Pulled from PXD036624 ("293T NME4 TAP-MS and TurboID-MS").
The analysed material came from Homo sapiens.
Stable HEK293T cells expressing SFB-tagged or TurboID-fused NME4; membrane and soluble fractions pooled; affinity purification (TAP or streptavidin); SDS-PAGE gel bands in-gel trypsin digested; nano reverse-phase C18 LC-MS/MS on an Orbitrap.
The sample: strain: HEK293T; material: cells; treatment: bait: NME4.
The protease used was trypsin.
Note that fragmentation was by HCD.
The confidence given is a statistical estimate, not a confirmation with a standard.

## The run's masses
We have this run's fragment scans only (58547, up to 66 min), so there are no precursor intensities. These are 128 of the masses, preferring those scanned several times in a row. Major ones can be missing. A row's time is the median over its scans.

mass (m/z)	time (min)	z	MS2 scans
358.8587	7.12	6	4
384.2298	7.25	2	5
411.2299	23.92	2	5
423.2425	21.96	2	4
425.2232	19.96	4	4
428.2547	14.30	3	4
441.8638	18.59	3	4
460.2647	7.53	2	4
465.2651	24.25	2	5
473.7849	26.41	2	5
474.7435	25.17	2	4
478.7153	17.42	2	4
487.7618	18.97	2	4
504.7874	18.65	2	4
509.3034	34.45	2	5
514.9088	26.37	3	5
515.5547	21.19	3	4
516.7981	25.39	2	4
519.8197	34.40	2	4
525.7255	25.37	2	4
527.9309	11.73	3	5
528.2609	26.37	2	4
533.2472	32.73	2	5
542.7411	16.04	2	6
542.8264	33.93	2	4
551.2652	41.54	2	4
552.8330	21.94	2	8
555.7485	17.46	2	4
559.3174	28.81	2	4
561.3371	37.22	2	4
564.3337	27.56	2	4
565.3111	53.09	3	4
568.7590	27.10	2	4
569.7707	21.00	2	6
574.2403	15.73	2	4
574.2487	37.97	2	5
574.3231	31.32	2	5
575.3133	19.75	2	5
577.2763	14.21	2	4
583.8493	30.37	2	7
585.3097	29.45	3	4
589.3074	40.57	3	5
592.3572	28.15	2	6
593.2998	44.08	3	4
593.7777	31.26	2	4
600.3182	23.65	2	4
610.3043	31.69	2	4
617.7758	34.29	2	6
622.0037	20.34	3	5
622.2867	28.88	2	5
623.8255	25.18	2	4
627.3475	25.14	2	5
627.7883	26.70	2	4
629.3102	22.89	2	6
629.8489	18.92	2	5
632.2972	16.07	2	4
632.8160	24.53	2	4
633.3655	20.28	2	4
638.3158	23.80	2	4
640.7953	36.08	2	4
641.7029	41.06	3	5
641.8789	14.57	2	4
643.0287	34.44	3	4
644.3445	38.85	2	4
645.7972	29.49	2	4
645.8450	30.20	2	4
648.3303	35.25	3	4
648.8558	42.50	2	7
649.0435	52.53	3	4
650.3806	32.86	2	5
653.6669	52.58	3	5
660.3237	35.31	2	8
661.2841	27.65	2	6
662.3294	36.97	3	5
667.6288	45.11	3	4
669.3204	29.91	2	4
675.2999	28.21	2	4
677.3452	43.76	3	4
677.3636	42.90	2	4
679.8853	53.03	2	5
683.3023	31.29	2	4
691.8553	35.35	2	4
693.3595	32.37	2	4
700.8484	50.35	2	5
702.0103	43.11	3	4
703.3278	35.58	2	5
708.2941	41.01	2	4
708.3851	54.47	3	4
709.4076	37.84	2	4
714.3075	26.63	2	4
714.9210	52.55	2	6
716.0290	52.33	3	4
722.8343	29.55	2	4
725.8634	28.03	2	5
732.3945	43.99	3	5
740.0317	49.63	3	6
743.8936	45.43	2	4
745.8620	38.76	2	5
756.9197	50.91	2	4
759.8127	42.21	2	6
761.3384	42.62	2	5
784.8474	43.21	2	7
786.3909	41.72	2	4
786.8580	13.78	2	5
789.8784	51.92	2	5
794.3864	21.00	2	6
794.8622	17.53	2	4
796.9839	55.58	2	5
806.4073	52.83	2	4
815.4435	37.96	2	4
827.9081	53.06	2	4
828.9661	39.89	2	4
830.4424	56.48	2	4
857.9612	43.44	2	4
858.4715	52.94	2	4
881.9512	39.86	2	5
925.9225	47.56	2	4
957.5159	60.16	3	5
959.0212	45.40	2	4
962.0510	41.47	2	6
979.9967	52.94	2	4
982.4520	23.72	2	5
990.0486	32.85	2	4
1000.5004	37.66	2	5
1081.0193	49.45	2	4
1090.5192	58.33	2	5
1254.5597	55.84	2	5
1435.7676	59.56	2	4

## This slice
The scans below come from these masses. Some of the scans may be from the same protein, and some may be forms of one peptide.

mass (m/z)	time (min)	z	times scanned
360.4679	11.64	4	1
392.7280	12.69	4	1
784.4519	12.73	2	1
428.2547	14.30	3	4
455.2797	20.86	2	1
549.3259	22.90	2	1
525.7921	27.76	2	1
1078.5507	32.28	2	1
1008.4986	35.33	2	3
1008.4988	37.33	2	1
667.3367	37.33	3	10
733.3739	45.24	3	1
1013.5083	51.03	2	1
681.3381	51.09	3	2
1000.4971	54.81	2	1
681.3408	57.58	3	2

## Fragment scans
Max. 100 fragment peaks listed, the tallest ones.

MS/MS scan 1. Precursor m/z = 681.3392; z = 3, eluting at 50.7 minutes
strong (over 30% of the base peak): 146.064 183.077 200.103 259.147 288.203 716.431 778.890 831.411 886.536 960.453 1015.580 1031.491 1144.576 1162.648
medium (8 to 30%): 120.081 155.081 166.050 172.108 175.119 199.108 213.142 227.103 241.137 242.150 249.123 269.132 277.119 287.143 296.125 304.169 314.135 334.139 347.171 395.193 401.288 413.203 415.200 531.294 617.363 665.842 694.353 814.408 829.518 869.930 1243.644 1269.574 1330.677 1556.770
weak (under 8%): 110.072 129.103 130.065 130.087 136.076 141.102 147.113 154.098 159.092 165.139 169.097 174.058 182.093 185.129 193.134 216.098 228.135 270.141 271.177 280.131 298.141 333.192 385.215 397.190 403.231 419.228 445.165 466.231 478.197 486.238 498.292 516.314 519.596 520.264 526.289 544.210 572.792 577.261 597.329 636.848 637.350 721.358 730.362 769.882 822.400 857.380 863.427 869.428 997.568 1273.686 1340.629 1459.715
Possible sequences:
1) [+26.0157]-M[+15.9949]LQAPESVLAEHYQDLR (90%)
From: Nucleoside diphosphate kinase, mitochondrial (NME4, O00746)
Matched peaks: y2 at 288.203, a1 at 146.064, int. QA at 200.103, a2 at 259.147, y8 at 1031.491, y13 2+ at 778.890, y9 at 1144.576, y6 at 831.411, y7 at 960.453, b2-H2O at 269.132, b2 at 287.143, b3 at 415.200, y1 at 175.119, int. PE at 227.103, y14 2+ at 814.408, int. PES at 314.135, y5 at 694.353, y11 at 1330.677, y11 2+ at 665.842, int. QA-CO at 172.108, y15-NH3 2+ at 869.930, int. PES-H2O at 296.125, int. LQ at 242.150, int. PESV at 413.203, int. PE-CO at 199.108, y10 at 1243.644, y13 at 1556.770, y4 at 531.294, immonium Y at 136.076, b4 at 486.238, y15-H2O 2+ at 869.428, y9 2+ at 572.792, y12 2+ at 730.362, y3-H2O at 385.215, int. PESVLA at 597.329, y12-H2O 2+ at 721.358, y3 at 403.231, int. APE at 298.141, y12 at 1459.715, immonium H at 110.072, int. PESVL at 526.289, int. AP-CO at 141.102, int. AP at 169.097, y13-H2O 2+ at 769.882, b1 at 174.058, y2-NH3 at 271.177, int. APE-H2O at 280.131, b3-H2O at 397.190, int. LA at 185.129

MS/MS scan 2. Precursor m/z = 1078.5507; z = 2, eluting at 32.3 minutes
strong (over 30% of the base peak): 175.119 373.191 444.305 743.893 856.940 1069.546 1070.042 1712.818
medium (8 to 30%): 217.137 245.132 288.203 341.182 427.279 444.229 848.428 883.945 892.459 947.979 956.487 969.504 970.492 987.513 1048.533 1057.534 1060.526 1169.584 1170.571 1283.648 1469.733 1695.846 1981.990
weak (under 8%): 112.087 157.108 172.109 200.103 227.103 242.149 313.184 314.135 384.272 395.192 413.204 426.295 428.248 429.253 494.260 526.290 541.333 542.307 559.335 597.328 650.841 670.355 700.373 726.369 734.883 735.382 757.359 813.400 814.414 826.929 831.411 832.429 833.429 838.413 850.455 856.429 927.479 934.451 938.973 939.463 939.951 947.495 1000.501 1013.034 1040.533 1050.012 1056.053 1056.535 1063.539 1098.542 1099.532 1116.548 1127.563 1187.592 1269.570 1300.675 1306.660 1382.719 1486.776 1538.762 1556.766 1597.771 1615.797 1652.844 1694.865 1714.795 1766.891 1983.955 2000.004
Possible sequences:
1) MLQAPESVLAEHYQDLRR (99%)
From: Nucleoside diphosphate kinase, mitochondrial (NME4, O00746)
Matched peaks: prec-NH3 2+ at 1070.042, y1 at 175.119, y3 at 444.305, prec-H2O 2+ at 1069.546, y14 2+ at 856.940, b3 at 373.191, y12 2+ at 743.893, b15 at 1712.818, y7 at 987.513, y15 2+ at 892.459, y14-NH3 at 1695.846, y14-NH3 2+ at 848.428, a2 at 217.137, b4 at 444.229, y16-NH3 2+ at 947.979, y16 2+ at 956.487, y7-NH3 at 970.492, b9 at 969.504, y9-NH3 at 1170.571, b17 at 1981.990, b2 at 245.132, y10-NH3 at 1283.648, y15-NH3 2+ at 883.945, y3-NH3 at 427.279, b11 at 1169.584, b13 at 1469.733, y14-H2O at 1694.865, b8 at 856.429, int. QA at 200.103, y4 at 559.335, y6-NH3 at 833.429, y8-NH3 at 1099.532, y4-NH3 at 542.307, y17 2+ at 1013.034, immonium R-NH3 at 112.087, int. LQ at 242.149, y6 at 850.455, b12 at 1306.660, y10 at 1300.675, y10 2+ at 650.841, b14 at 1597.771, y11 2+ at 700.373, b10 at 1040.533, y9 at 1187.592, y1-H2O at 157.108, y11-NH3 at 1382.719, int. PE at 227.103, y12-NH3 2+ at 735.382, y8 at 1116.548, y3-H2O at 426.295, y15-NH3 at 1766.891, b8-H2O at 838.413, y16-H2O 2+ at 947.495, y5-NH3 at 670.355, y12 at 1486.776, b7 at 757.359, int. PESVLA at 597.328, int. PES at 314.135, y12-H2O 2+ at 734.883, int. PESVL at 526.290, y13 at 1615.797, int. PESV at 413.204, int. QA-CO at 172.109, y8-H2O at 1098.542

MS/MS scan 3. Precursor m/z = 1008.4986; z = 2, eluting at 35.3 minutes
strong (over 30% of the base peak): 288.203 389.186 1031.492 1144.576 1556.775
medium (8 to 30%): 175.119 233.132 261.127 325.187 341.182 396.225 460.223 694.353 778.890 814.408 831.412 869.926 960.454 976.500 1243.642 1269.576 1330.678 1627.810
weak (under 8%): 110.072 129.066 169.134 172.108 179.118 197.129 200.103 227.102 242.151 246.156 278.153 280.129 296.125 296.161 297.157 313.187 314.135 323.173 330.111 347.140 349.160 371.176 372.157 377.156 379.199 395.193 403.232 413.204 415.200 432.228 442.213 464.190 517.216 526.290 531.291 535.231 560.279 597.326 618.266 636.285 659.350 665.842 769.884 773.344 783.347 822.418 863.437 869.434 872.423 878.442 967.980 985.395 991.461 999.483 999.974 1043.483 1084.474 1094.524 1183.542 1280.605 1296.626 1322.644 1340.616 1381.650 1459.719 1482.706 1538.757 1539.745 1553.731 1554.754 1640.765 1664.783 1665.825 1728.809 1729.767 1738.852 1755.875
Relative to scan 1, this peptide measures about 26.01 Da lighter. Recurring here: scan 1's y9, y10, y11, y11 2+, y12, y13, y13 2+ and y14 2+. Shifted by that mass: that scan's b2 to 261.127, b3 to 389.186, b4 to 460.223.
Possible sequences:
1) M[+15.9949]LQAPESVLAEHYQDLR (99%)
From: Nucleoside diphosphate kinase, mitochondrial (NME4, O00746)
Matched peaks: y13 at 1556.775, b3 at 389.186, y2 at 288.203, y9 at 1144.576, y8 at 1031.492, y13 2+ at 778.890, y14 at 1627.810, b2 at 261.127, y6 at 831.412, a2 at 233.132, b4 at 460.223, b4-CH4SO at 396.225, y7 at 960.454, b3-CH4SO at 325.187, y11 at 1330.678, y5 at 694.353, y1 at 175.119, y14 2+ at 814.408, y10 at 1243.642, prec-CH4SO 2+ at 976.500, y15-NH3 2+ at 869.926, y12 at 1459.719, y4 at 531.291, int. QA at 200.103, y13-NH3 at 1539.745, y15 at 1755.875, y15-H2O 2+ at 869.434, y13-H2O at 1538.757, y15 2+ at 878.442, y3 at 403.232, b3-H2O at 371.176, int. PES at 314.135, int. PE at 227.102, b2-CH4SO at 197.129, y15-NH3 at 1738.852, immonium H at 110.072, int. PESV at 413.204, int. QA-CO at 172.108, int. QAP at 297.157, y11 2+ at 665.842, int. PESVLA at 597.326, b4-H2O at 442.213, b3-NH3 at 372.157, int. LQA at 313.187, int. PESVL at 526.290, prec-H2O 2+ at 999.483, b8 at 872.423, int. PES-H2O at 296.125, a4 at 432.228, int. LQ at 242.151, b7 at 773.344, b12 at 1322.644, y13-H2O 2+ at 769.884

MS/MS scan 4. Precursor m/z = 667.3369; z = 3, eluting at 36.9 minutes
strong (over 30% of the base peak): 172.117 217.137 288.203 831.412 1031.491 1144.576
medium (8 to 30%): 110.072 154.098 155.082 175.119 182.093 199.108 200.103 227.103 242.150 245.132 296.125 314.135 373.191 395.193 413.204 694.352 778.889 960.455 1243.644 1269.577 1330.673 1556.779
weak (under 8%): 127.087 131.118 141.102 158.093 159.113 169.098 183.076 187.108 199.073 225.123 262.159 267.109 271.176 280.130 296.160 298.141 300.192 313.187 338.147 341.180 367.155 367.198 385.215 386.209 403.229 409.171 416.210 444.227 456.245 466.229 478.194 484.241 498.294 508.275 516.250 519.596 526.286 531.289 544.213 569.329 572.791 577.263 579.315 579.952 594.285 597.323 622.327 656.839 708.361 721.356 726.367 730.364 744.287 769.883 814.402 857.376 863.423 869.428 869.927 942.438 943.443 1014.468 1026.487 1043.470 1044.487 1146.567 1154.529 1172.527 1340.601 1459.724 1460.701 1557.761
Against scan 3, this peptide measures about 15.99 Da lighter. Recurring here: scan 3's y8, y9, y10, y11, y12, y13, y13 2+ and y14 2+. Moved by the same mass: scan 3's b2 to 245.132, b3 to 373.191, b4 to 444.227.
Possible sequences:
1) MLQAPESVLAEHYQDLR (99%)
From: Nucleoside diphosphate kinase, mitochondrial (NME4, O00746)
Matched peaks: a2 at 217.137, y2 at 288.203, y8 at 1031.491, y9 at 1144.576, y6 at 831.412, y13 2+ at 778.889, y7 at 960.455, int. PE at 227.103, int. PES at 314.135, b3 at 373.191, y5 at 694.352, b2 at 245.132, int. PES-H2O at 296.125, y1 at 175.119, int. PE-CO at 199.108, y11 at 1330.673, int. LQ at 242.150, int. PESV at 413.204, int. QA at 200.103, y13 at 1556.779, y10 at 1243.644, immonium H at 110.072, y14 2+ at 814.402, y12 at 1459.724, y4 at 531.289, int. APE-H2O at 280.130, y9 2+ at 572.791, y8 2+ at 516.250, int. APE at 298.141, int. AP-CO at 141.102, y12 2+ at 730.364, int. AP at 169.098, y15-NH3 2+ at 869.927, int. HYQD at 544.213, y3 at 403.229, y6 2+ at 416.210, int. LQA at 313.187, int. PESVLA at 597.323, int. SV-CO at 159.113, b4 at 444.227, int. PESVL at 526.286, int. AEH at 338.147, y15-H2O 2+ at 869.428, y1-NH3 at 158.093, y2-NH3 at 271.176, int. EH at 267.109, y10 2+ at 622.327, y7-H2O isotope at 943.443, y12-H2O 2+ at 721.356, int. SVL at 300.192, y7-H2O at 942.438, y13-H2O 2+ at 769.883, int. SV at 187.108, y8-NH3 at 1014.468, y3-NH3 at 386.209, y11-H2O 2+ at 656.839

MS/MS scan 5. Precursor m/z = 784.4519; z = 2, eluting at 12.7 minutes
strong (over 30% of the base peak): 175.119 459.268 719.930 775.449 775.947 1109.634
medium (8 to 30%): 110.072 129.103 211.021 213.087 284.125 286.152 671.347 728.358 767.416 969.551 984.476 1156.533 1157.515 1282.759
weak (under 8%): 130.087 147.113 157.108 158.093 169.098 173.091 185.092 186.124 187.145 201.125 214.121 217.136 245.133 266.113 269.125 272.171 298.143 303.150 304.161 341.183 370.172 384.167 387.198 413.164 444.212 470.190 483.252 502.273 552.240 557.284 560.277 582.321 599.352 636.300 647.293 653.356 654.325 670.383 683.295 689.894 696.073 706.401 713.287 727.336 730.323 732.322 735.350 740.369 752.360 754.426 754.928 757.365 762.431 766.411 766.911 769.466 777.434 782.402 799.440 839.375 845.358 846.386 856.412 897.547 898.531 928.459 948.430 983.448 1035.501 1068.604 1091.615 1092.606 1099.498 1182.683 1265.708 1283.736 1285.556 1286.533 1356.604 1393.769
Possible sequences:
1) ERTLVAVKPDGVQR (99%)
From: Nucleoside diphosphate kinase, mitochondrial (NME4, O00746)
Matched peaks: y4 at 459.268, prec-NH3 2+ at 775.947, prec-H2O 2+ at 775.449, b10 at 1109.634, y13 2+ at 719.930, y1 at 175.119, y6 at 671.347, b2 at 286.152, y9 at 969.551, int. PD at 213.087, y12 at 1282.759, b2-NH3 at 269.125, y7 at 799.440, b8 at 897.547, b13 at 1393.769, int. PD-CO at 185.092, b7 at 769.466, y10 at 1068.604, b5 at 599.352, b10-NH3 at 1092.606, b3 at 387.198, b3-NH3 at 370.172, b12 at 1265.708, b6 at 670.383, y7-NH3 at 782.402, int. KPD at 341.183, y1-NH3 at 158.093, b4-NH3 at 483.252, b6-NH3 at 653.356, b10-H2O at 1091.615, y6-NH3 at 654.325, b5-NH3 at 582.321, y1-H2O at 157.108

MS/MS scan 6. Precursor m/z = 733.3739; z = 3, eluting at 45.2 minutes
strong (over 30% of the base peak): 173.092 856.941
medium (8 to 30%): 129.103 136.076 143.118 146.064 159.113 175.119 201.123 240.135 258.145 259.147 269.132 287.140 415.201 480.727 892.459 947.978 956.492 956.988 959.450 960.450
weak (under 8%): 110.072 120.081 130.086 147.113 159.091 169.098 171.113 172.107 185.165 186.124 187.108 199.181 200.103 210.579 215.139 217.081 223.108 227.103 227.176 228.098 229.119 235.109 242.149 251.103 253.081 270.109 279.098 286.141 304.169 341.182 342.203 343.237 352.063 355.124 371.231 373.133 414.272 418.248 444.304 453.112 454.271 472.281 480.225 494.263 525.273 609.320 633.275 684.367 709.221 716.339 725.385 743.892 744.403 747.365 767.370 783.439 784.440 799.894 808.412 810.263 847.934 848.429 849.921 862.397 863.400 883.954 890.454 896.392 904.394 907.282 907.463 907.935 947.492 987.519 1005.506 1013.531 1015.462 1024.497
Possible sequences:
1) [+26.0157]-M[+15.9949]LQAPESVLAEHYQDLRR (35%)
2) another sequence or form (65%)
From: Nucleoside diphosphate kinase, mitochondrial (NME4, O00746), if the peptide is right
Matched peaks: y14 2+ at 856.941, y15 2+ at 892.459, a1 at 146.064, a2 at 259.147, y16 2+ isotope at 956.988, b2 at 287.140, y16-NH3 2+ at 947.978, y1 at 175.119, immonium Y at 136.076, y16 2+ at 956.492, b3 at 415.201, b2-H2O at 269.132, y12 2+ at 743.892, y14-NH3 2+ at 848.429, y3 at 444.304, b13-H2O 2+ at 747.365, int. SVLA at 371.231, y13 2+ at 808.412, y16-H2O 2+ at 947.492, immonium H at 110.072, y14-H2O 2+ at 847.934, y15-NH3 2+ at 883.954, y7 at 987.519, y7 2+ at 494.263, y13-NH3 2+ at 799.894

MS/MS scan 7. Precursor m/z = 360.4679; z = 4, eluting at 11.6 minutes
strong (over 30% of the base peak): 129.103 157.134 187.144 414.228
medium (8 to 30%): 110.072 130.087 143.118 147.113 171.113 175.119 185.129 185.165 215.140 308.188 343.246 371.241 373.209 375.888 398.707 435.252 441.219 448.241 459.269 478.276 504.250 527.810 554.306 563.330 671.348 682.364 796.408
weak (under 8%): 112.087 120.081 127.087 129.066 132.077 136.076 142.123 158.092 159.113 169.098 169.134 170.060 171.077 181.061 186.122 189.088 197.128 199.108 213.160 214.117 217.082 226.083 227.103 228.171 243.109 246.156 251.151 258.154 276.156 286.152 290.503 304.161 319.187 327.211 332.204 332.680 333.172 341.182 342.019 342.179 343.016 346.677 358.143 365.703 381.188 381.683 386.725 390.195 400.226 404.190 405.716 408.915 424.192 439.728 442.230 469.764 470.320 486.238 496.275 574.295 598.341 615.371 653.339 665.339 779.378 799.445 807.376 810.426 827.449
Possible sequences:
1) TLVAVKPDGVQRR (99%)
From: Nucleoside diphosphate kinase, mitochondrial (NME4, O00746)
Matched peaks: a2 at 187.144, y7 2+ at 414.228, y5 2+ at 308.188, y1 at 175.119, y8 2+ at 478.276, y10 2+ at 563.330, y9 2+ at 527.810, b2 at 215.140, y10 3+ at 375.888, y5 at 615.371, y7-NH3 at 810.426, y11 3+ at 408.915, y8-NH3 2+ at 469.764, immonium R-NH3 at 112.087, y7-NH3 2+ at 405.716, int. PDGVQR at 653.339, y1-NH3 at 158.092, int. KPD at 341.182, b2-H2O at 197.128, y7 at 827.449, y6 2+ at 365.703, y8 3+ at 319.187, y5-NH3 at 598.341
Probably mixed in: ALVNQLHER, 3+, precursor 360.54. Ions: b2 at 185.129, y2 at 304.161, y3 at 441.219, y4 at 554.306, y5 at 682.364, y6 at 796.408

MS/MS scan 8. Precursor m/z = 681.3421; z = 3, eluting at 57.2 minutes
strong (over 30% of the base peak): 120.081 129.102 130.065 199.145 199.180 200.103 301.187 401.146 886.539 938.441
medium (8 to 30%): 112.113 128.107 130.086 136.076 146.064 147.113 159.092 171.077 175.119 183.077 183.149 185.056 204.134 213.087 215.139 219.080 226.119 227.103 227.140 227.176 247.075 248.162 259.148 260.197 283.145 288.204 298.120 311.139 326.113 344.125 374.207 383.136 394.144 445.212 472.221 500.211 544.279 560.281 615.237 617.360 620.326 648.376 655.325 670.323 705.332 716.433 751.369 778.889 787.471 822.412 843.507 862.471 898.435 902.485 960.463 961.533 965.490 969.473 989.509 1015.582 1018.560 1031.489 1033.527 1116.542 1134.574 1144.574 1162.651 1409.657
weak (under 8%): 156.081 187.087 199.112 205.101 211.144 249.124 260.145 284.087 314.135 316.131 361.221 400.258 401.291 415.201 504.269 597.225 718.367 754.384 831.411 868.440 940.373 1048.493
Possible sequences:
1) [+42.0106]-MLQAPESVLAEHYQDLR (35%)
2) another sequence or form (65%)
From: Nucleoside diphosphate kinase, mitochondrial (NME4, O00746), if the peptide is right
Matched peaks: b8 at 898.435, immonium Y at 136.076, y2 at 288.204, y1 at 175.119, a2 at 259.148, a1 at 146.064, y9 at 1144.574, y8 at 1031.489, y13 2+ at 778.889, y7-NH3 2+ at 472.221, y7 at 960.463, y6 at 831.411, b3 at 415.201

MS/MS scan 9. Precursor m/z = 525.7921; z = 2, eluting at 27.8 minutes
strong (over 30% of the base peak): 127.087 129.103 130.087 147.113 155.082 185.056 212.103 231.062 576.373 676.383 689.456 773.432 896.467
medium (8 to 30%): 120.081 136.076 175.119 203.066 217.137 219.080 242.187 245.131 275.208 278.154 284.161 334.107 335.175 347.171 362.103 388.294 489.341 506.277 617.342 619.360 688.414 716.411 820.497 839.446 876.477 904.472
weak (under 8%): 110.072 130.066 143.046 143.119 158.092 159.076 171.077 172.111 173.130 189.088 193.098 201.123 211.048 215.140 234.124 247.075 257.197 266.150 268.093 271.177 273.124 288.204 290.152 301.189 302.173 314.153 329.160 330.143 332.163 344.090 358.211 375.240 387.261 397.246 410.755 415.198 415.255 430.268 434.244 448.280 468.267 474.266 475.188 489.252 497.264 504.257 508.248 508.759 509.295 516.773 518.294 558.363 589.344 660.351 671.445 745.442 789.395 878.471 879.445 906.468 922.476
Possible sequences: unknown

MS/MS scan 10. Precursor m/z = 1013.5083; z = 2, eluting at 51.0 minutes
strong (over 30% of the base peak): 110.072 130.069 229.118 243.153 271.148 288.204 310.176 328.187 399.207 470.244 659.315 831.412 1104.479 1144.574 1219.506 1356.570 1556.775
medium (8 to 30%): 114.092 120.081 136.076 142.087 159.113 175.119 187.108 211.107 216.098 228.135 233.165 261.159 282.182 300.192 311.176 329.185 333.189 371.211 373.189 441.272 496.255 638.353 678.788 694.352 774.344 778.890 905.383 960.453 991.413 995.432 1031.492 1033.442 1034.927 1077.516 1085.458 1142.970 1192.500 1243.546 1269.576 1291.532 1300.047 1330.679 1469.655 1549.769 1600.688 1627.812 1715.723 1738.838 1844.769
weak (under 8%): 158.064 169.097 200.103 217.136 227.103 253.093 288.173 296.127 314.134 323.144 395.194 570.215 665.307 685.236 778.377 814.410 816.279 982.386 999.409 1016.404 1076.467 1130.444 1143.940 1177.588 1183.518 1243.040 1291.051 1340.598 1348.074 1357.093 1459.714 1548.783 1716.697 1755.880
Relative to scan 1, this peptide measures about 15.99 Da lighter. Shared peaks include that scan's y7, y8, y9, y11, y12, y13, y13 2+ and y14 2+. Shifted by that mass: that scan's b1 to 158.064, b2 to 271.148, b3 to 399.207, b4 to 470.244.
Possible sequences:
1) [+26.0157]-MLQAPESVLAEHYQDLR (90%)
From: Nucleoside diphosphate kinase, mitochondrial (NME4, O00746)
Matched peaks: b3 at 399.207, y13 at 1556.775, b2 at 271.148, a2 at 243.153, y2 at 288.204, a1 at 130.069, b4 at 470.244, immonium H at 110.072, y9 at 1144.574, y6 at 831.412, y8 at 1031.492, int. SVL-H2O at 282.182, y14 at 1627.812, y1 at 175.119, y13 2+ at 778.890, int. SVL at 300.192, y7 at 960.453, y11 at 1330.679, y5 at 694.352, a3 at 371.211, immonium Y at 136.076, b1 at 158.064, int. PES at 314.134, y14 2+ at 814.410, y12 at 1459.714, y15 at 1755.880, int. PES-H2O at 296.127, b11-H2O at 1177.588

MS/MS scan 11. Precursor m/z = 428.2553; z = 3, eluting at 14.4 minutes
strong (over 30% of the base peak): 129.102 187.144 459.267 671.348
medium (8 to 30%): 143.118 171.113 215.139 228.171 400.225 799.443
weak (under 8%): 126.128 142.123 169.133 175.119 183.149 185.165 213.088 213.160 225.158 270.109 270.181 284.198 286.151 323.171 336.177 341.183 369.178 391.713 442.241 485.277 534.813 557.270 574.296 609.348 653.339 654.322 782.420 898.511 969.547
Compared with scan 7, this peptide measures about 156.10 Da lighter. Shared peaks include scan 7's b2 and y1. Shifted by that mass, divided by the ion's charge: scan 7's y5 to 459.267 (y4 here), y7 to 671.348 (y6 here), y7 2+ to 336.177 (y6 2+ here), y8 2+ to 400.225 (y7 2+ here), y10 2+ to 485.277 (y9 2+ here).
Possible sequences:
1) TLVAVKPDGVQR (99%)
From: Nucleoside diphosphate kinase, mitochondrial (NME4, O00746)
Matched peaks: a2 at 187.144, y6 at 671.348, y4 at 459.267, int. VA-CO at 143.118, b2 at 215.139, int. VA at 171.113, y7 at 799.443, y7 2+ at 400.225, int. VK at 228.171, y1 at 175.119, y5 at 574.296, y8 at 898.511, y6 2+ at 336.177, y10 2+ at 534.813, y6-NH3 at 654.322, y9 2+ at 485.277, int. LV-CO at 185.165, y7-NH3 2+ at 391.713, y2-NH3 at 286.151, int. KPD at 341.183, int. LV at 213.160, y9 at 969.547, int. PDGV at 369.178, int. VAV at 270.181, int. PDG at 270.109, int. LVA at 284.198, y6-H2O at 653.339, int. PD at 213.088, y5-NH3 at 557.270, y4-NH3 at 442.241, y7-NH3 at 782.420

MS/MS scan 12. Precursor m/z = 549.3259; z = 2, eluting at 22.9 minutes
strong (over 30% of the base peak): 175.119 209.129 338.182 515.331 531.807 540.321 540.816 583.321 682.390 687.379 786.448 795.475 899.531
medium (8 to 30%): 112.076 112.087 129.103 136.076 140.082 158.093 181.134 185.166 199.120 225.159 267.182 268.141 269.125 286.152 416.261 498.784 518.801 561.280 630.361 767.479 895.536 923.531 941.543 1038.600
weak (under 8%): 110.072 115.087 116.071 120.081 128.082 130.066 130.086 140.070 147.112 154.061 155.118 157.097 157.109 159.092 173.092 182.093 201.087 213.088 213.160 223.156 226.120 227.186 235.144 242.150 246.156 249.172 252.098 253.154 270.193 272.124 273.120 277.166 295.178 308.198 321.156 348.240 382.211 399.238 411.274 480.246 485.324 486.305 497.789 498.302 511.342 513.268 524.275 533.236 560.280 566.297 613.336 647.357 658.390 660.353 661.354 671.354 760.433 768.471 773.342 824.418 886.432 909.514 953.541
Possible sequences:
1) [+42.0106]-RLVGDVIQR (90%)
From: Nucleoside diphosphate kinase, mitochondrial (NME4, O00746)
Matched peaks: b5 at 583.321, y4 at 515.331, y1 at 175.119, y6 at 687.379, y7 at 786.448, y8 at 899.531, b6 at 682.390, b7 at 795.475, prec-NH3 2+ at 540.816, prec-H2O 2+ at 540.321, b8 at 923.531, y2-NH3 at 286.152, a7 at 767.479, a8 at 895.536, int. VG-CO at 129.103, y1-NH3 at 158.093, b1 at 199.120, immonium R-NH3 at 112.087, y3 at 416.261, y5 at 630.361, int. LV-CO at 185.166, b5-NH3 at 566.297, int. LV at 213.160, int. VG at 157.097, int. IQ at 242.150, y3-NH3 at 399.238, b2-NH3 at 295.178, y4-NH3 at 498.302, y5-NH3 at 613.336, y1-H2O at 157.109, b3 at 411.274, int. VGD at 272.124

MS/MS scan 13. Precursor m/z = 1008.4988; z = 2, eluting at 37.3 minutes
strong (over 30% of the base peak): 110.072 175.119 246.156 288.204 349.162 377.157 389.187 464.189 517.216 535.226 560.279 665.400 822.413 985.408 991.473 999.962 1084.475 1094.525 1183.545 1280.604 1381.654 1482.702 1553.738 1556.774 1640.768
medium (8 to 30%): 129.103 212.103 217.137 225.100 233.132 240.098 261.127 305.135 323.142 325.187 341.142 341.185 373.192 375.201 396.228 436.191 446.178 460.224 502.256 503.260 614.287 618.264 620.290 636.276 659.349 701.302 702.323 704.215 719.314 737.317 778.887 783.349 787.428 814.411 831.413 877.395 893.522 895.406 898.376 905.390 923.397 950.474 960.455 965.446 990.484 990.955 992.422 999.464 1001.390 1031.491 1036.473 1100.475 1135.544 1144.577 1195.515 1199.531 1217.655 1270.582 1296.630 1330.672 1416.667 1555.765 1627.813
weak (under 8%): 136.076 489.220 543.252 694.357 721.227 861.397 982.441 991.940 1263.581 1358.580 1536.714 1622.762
Same precursor as scan 3, but 2 min later. The peaks in common include that scan's y7, y8, y9, y11, y13, y13 2+, y14 and y14 2+.
Possible sequences:
1) M[+15.9949]LQAPESVLAEHYQDLR (99%)
From: Nucleoside diphosphate kinase, mitochondrial (NME4, O00746)
Matched peaks: y1 at 175.119, y13 at 1556.774, y2 at 288.204, b3 at 389.187, immonium H at 110.072, y9 at 1144.577, y6 at 831.413, y8 at 1031.491, a2 at 233.132, b2 at 261.127, y7 at 960.455, b4 at 460.224, y14 at 1627.813, b3-CH4SO at 325.187, y13 2+ at 778.887, b4-CH4SO at 396.228, y11 at 1330.672, y14 2+ at 814.411, y5 at 694.357, immonium Y at 136.076

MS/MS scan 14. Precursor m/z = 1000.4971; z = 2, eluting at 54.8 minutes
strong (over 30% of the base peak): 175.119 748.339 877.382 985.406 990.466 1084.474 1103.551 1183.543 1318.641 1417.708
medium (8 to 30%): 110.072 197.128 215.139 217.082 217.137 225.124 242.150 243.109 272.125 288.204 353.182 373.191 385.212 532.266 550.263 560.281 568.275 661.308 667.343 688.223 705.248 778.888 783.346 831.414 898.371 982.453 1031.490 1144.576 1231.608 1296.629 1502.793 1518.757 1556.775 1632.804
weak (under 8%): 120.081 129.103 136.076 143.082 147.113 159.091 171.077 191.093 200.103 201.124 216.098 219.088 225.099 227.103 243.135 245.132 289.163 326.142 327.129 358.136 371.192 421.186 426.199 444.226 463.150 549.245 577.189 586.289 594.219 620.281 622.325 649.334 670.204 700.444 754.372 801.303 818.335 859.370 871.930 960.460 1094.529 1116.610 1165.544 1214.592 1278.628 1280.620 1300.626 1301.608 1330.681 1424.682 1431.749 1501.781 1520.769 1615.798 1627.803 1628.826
The same neutral mass as scan 4, at another charge, but 18 min later. Recurring here: that scan's y6, y7, y8, y9, y10 2+, y11, y13 and y13 2+.
Possible sequences:
1) MLQAPESVLAEHYQDLR (99%)
From: Nucleoside diphosphate kinase, mitochondrial (NME4, O00746)
Matched peaks: y1 at 175.119, y13 at 1556.775, y2 at 288.204, b3 at 373.191, y9 at 1144.576, a2 at 217.137, y8 at 1031.490, immonium H at 110.072, y13 2+ at 778.888, y6 at 831.414, immonium Y at 136.076, y7 at 960.460, b2 at 245.132, b4 at 444.226, y10 2+ at 622.325, y14 at 1627.803, y11 at 1330.681
Probably mixed in: TDMDNQIVVSDYAQMDR, 2+, precursor 1000.94. Ions: b2 at 217.082, y3 at 421.186, b4 at 463.150, y4 at 549.245, b5 at 577.189, y5 at 620.281, b6 at 705.248, y6 at 783.346, b7 at 818.335, y7 at 898.371, y8 at 985.406, y9 at 1084.474, y10 at 1183.543, y11 at 1296.629, y12 at 1424.682

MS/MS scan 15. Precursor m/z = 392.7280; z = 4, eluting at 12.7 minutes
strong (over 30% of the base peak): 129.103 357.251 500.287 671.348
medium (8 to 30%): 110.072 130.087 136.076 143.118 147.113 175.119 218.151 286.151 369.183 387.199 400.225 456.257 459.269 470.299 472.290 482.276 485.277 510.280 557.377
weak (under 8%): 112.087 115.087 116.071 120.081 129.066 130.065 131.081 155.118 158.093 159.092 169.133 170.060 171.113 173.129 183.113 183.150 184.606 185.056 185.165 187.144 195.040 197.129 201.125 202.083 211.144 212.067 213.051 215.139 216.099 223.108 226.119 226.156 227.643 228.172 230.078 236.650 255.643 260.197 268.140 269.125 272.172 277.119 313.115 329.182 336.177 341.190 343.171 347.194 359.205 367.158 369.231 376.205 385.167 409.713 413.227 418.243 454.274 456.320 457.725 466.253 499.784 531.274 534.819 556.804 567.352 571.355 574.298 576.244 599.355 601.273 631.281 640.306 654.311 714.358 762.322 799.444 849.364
The same neutral mass as scan 5, in a different charge state and at about the same time. Shared peaks include that scan's b2, b3, b5, y1, y4, y6 and y7.
Possible sequences:
1) ERTLVAVKPDGVQR (99%)
From: Nucleoside diphosphate kinase, mitochondrial (NME4, O00746)
Matched peaks: y6 at 671.348, b4 at 500.287, y1 at 175.119, y4 at 459.269, y7 2+ at 400.225, b3 at 387.199, a4 at 472.290, b2 at 286.151, y9 2+ at 485.277, b4-H2O at 482.276, y7 at 799.444, y5 at 574.298, b5 at 599.355, a3 at 359.205, y6 2+ at 336.177, b2-NH3 at 269.125, b2-H2O at 268.140, y1-NH3 at 158.093, immonium R-NH3 at 112.087, a5 at 571.355
Probably mixed in: KVELPVPTHR, 3+, precursor 392.57. Ions: b2 at 228.172, y3 at 413.227, b4 at 470.299, y4 at 510.280, b5 at 567.352

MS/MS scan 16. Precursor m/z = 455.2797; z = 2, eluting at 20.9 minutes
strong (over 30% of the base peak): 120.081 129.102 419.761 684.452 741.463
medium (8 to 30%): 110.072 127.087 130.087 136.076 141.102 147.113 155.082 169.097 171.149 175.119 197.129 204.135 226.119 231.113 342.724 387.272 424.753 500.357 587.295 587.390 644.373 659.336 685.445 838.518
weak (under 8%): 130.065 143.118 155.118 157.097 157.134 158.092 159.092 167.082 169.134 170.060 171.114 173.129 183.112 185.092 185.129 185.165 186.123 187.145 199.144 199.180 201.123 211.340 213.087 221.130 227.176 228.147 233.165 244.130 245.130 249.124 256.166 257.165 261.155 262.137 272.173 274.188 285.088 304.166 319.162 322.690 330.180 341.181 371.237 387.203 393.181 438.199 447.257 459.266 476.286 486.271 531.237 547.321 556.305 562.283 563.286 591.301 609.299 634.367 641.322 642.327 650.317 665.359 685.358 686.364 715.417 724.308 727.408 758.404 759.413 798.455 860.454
Possible sequences:
1) APGPSLLVR (99%)
From: Nucleoside diphosphate kinase, mitochondrial (NME4, O00746)
Matched peaks: y7 at 741.463, y8 2+ at 419.761, a2 at 141.102, y6 2+ at 342.724, y5 at 587.390, y1 at 175.119, b2 at 169.097, y4 at 500.357, y3 at 387.272, b3 at 226.119, y8 at 838.518, y1-NH3 at 158.092, y2 at 274.188, y2-NH3 at 257.165, y7 2+ at 371.237

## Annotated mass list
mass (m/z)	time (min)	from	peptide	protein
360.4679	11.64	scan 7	TLVAVKPDGVQRR	NME4
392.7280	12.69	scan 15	ERTLVAVKPDGVQR	NME4
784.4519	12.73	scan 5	ERTLVAVKPDGVQR	NME4
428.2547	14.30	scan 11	TLVAVKPDGVQR	NME4
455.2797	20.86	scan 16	APGPSLLVR	NME4
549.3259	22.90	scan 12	[+42.0106]-RLVGDVIQR	NME4
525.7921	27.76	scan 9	unknown	-
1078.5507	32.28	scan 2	MLQAPESVLAEHYQDLRR	NME4
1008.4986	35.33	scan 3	M[+15.9949]LQAPESVLAEHYQDLR	NME4
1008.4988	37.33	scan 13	M[+15.9949]LQAPESVLAEHYQDLR	NME4
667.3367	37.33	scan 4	MLQAPESVLAEHYQDLR	NME4
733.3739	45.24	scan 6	[+26.0157]-M[+15.9949]LQAPESVLAEHYQDLRR (only a guess)	NME4, if the peptide is right
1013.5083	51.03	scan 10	[+26.0157]-MLQAPESVLAEHYQDLR	NME4
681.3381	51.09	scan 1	[+26.0157]-M[+15.9949]LQAPESVLAEHYQDLR	NME4
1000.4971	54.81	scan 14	MLQAPESVLAEHYQDLR	NME4
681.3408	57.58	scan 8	[+42.0106]-MLQAPESVLAEHYQDLR (only a guess)	NME4, if the peptide is right

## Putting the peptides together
- Scans 1, 2, 3, 4, 5, 7, 10, 11, 12, 13, 14, 15 and 16: 7 peptides of Nucleoside diphosphate kinase, mitochondrial (NME4, O00746). These scans cover residues 19-27, 38-60 and 73-90 of its 187 residues. Scans 6 and 8 may belong here too.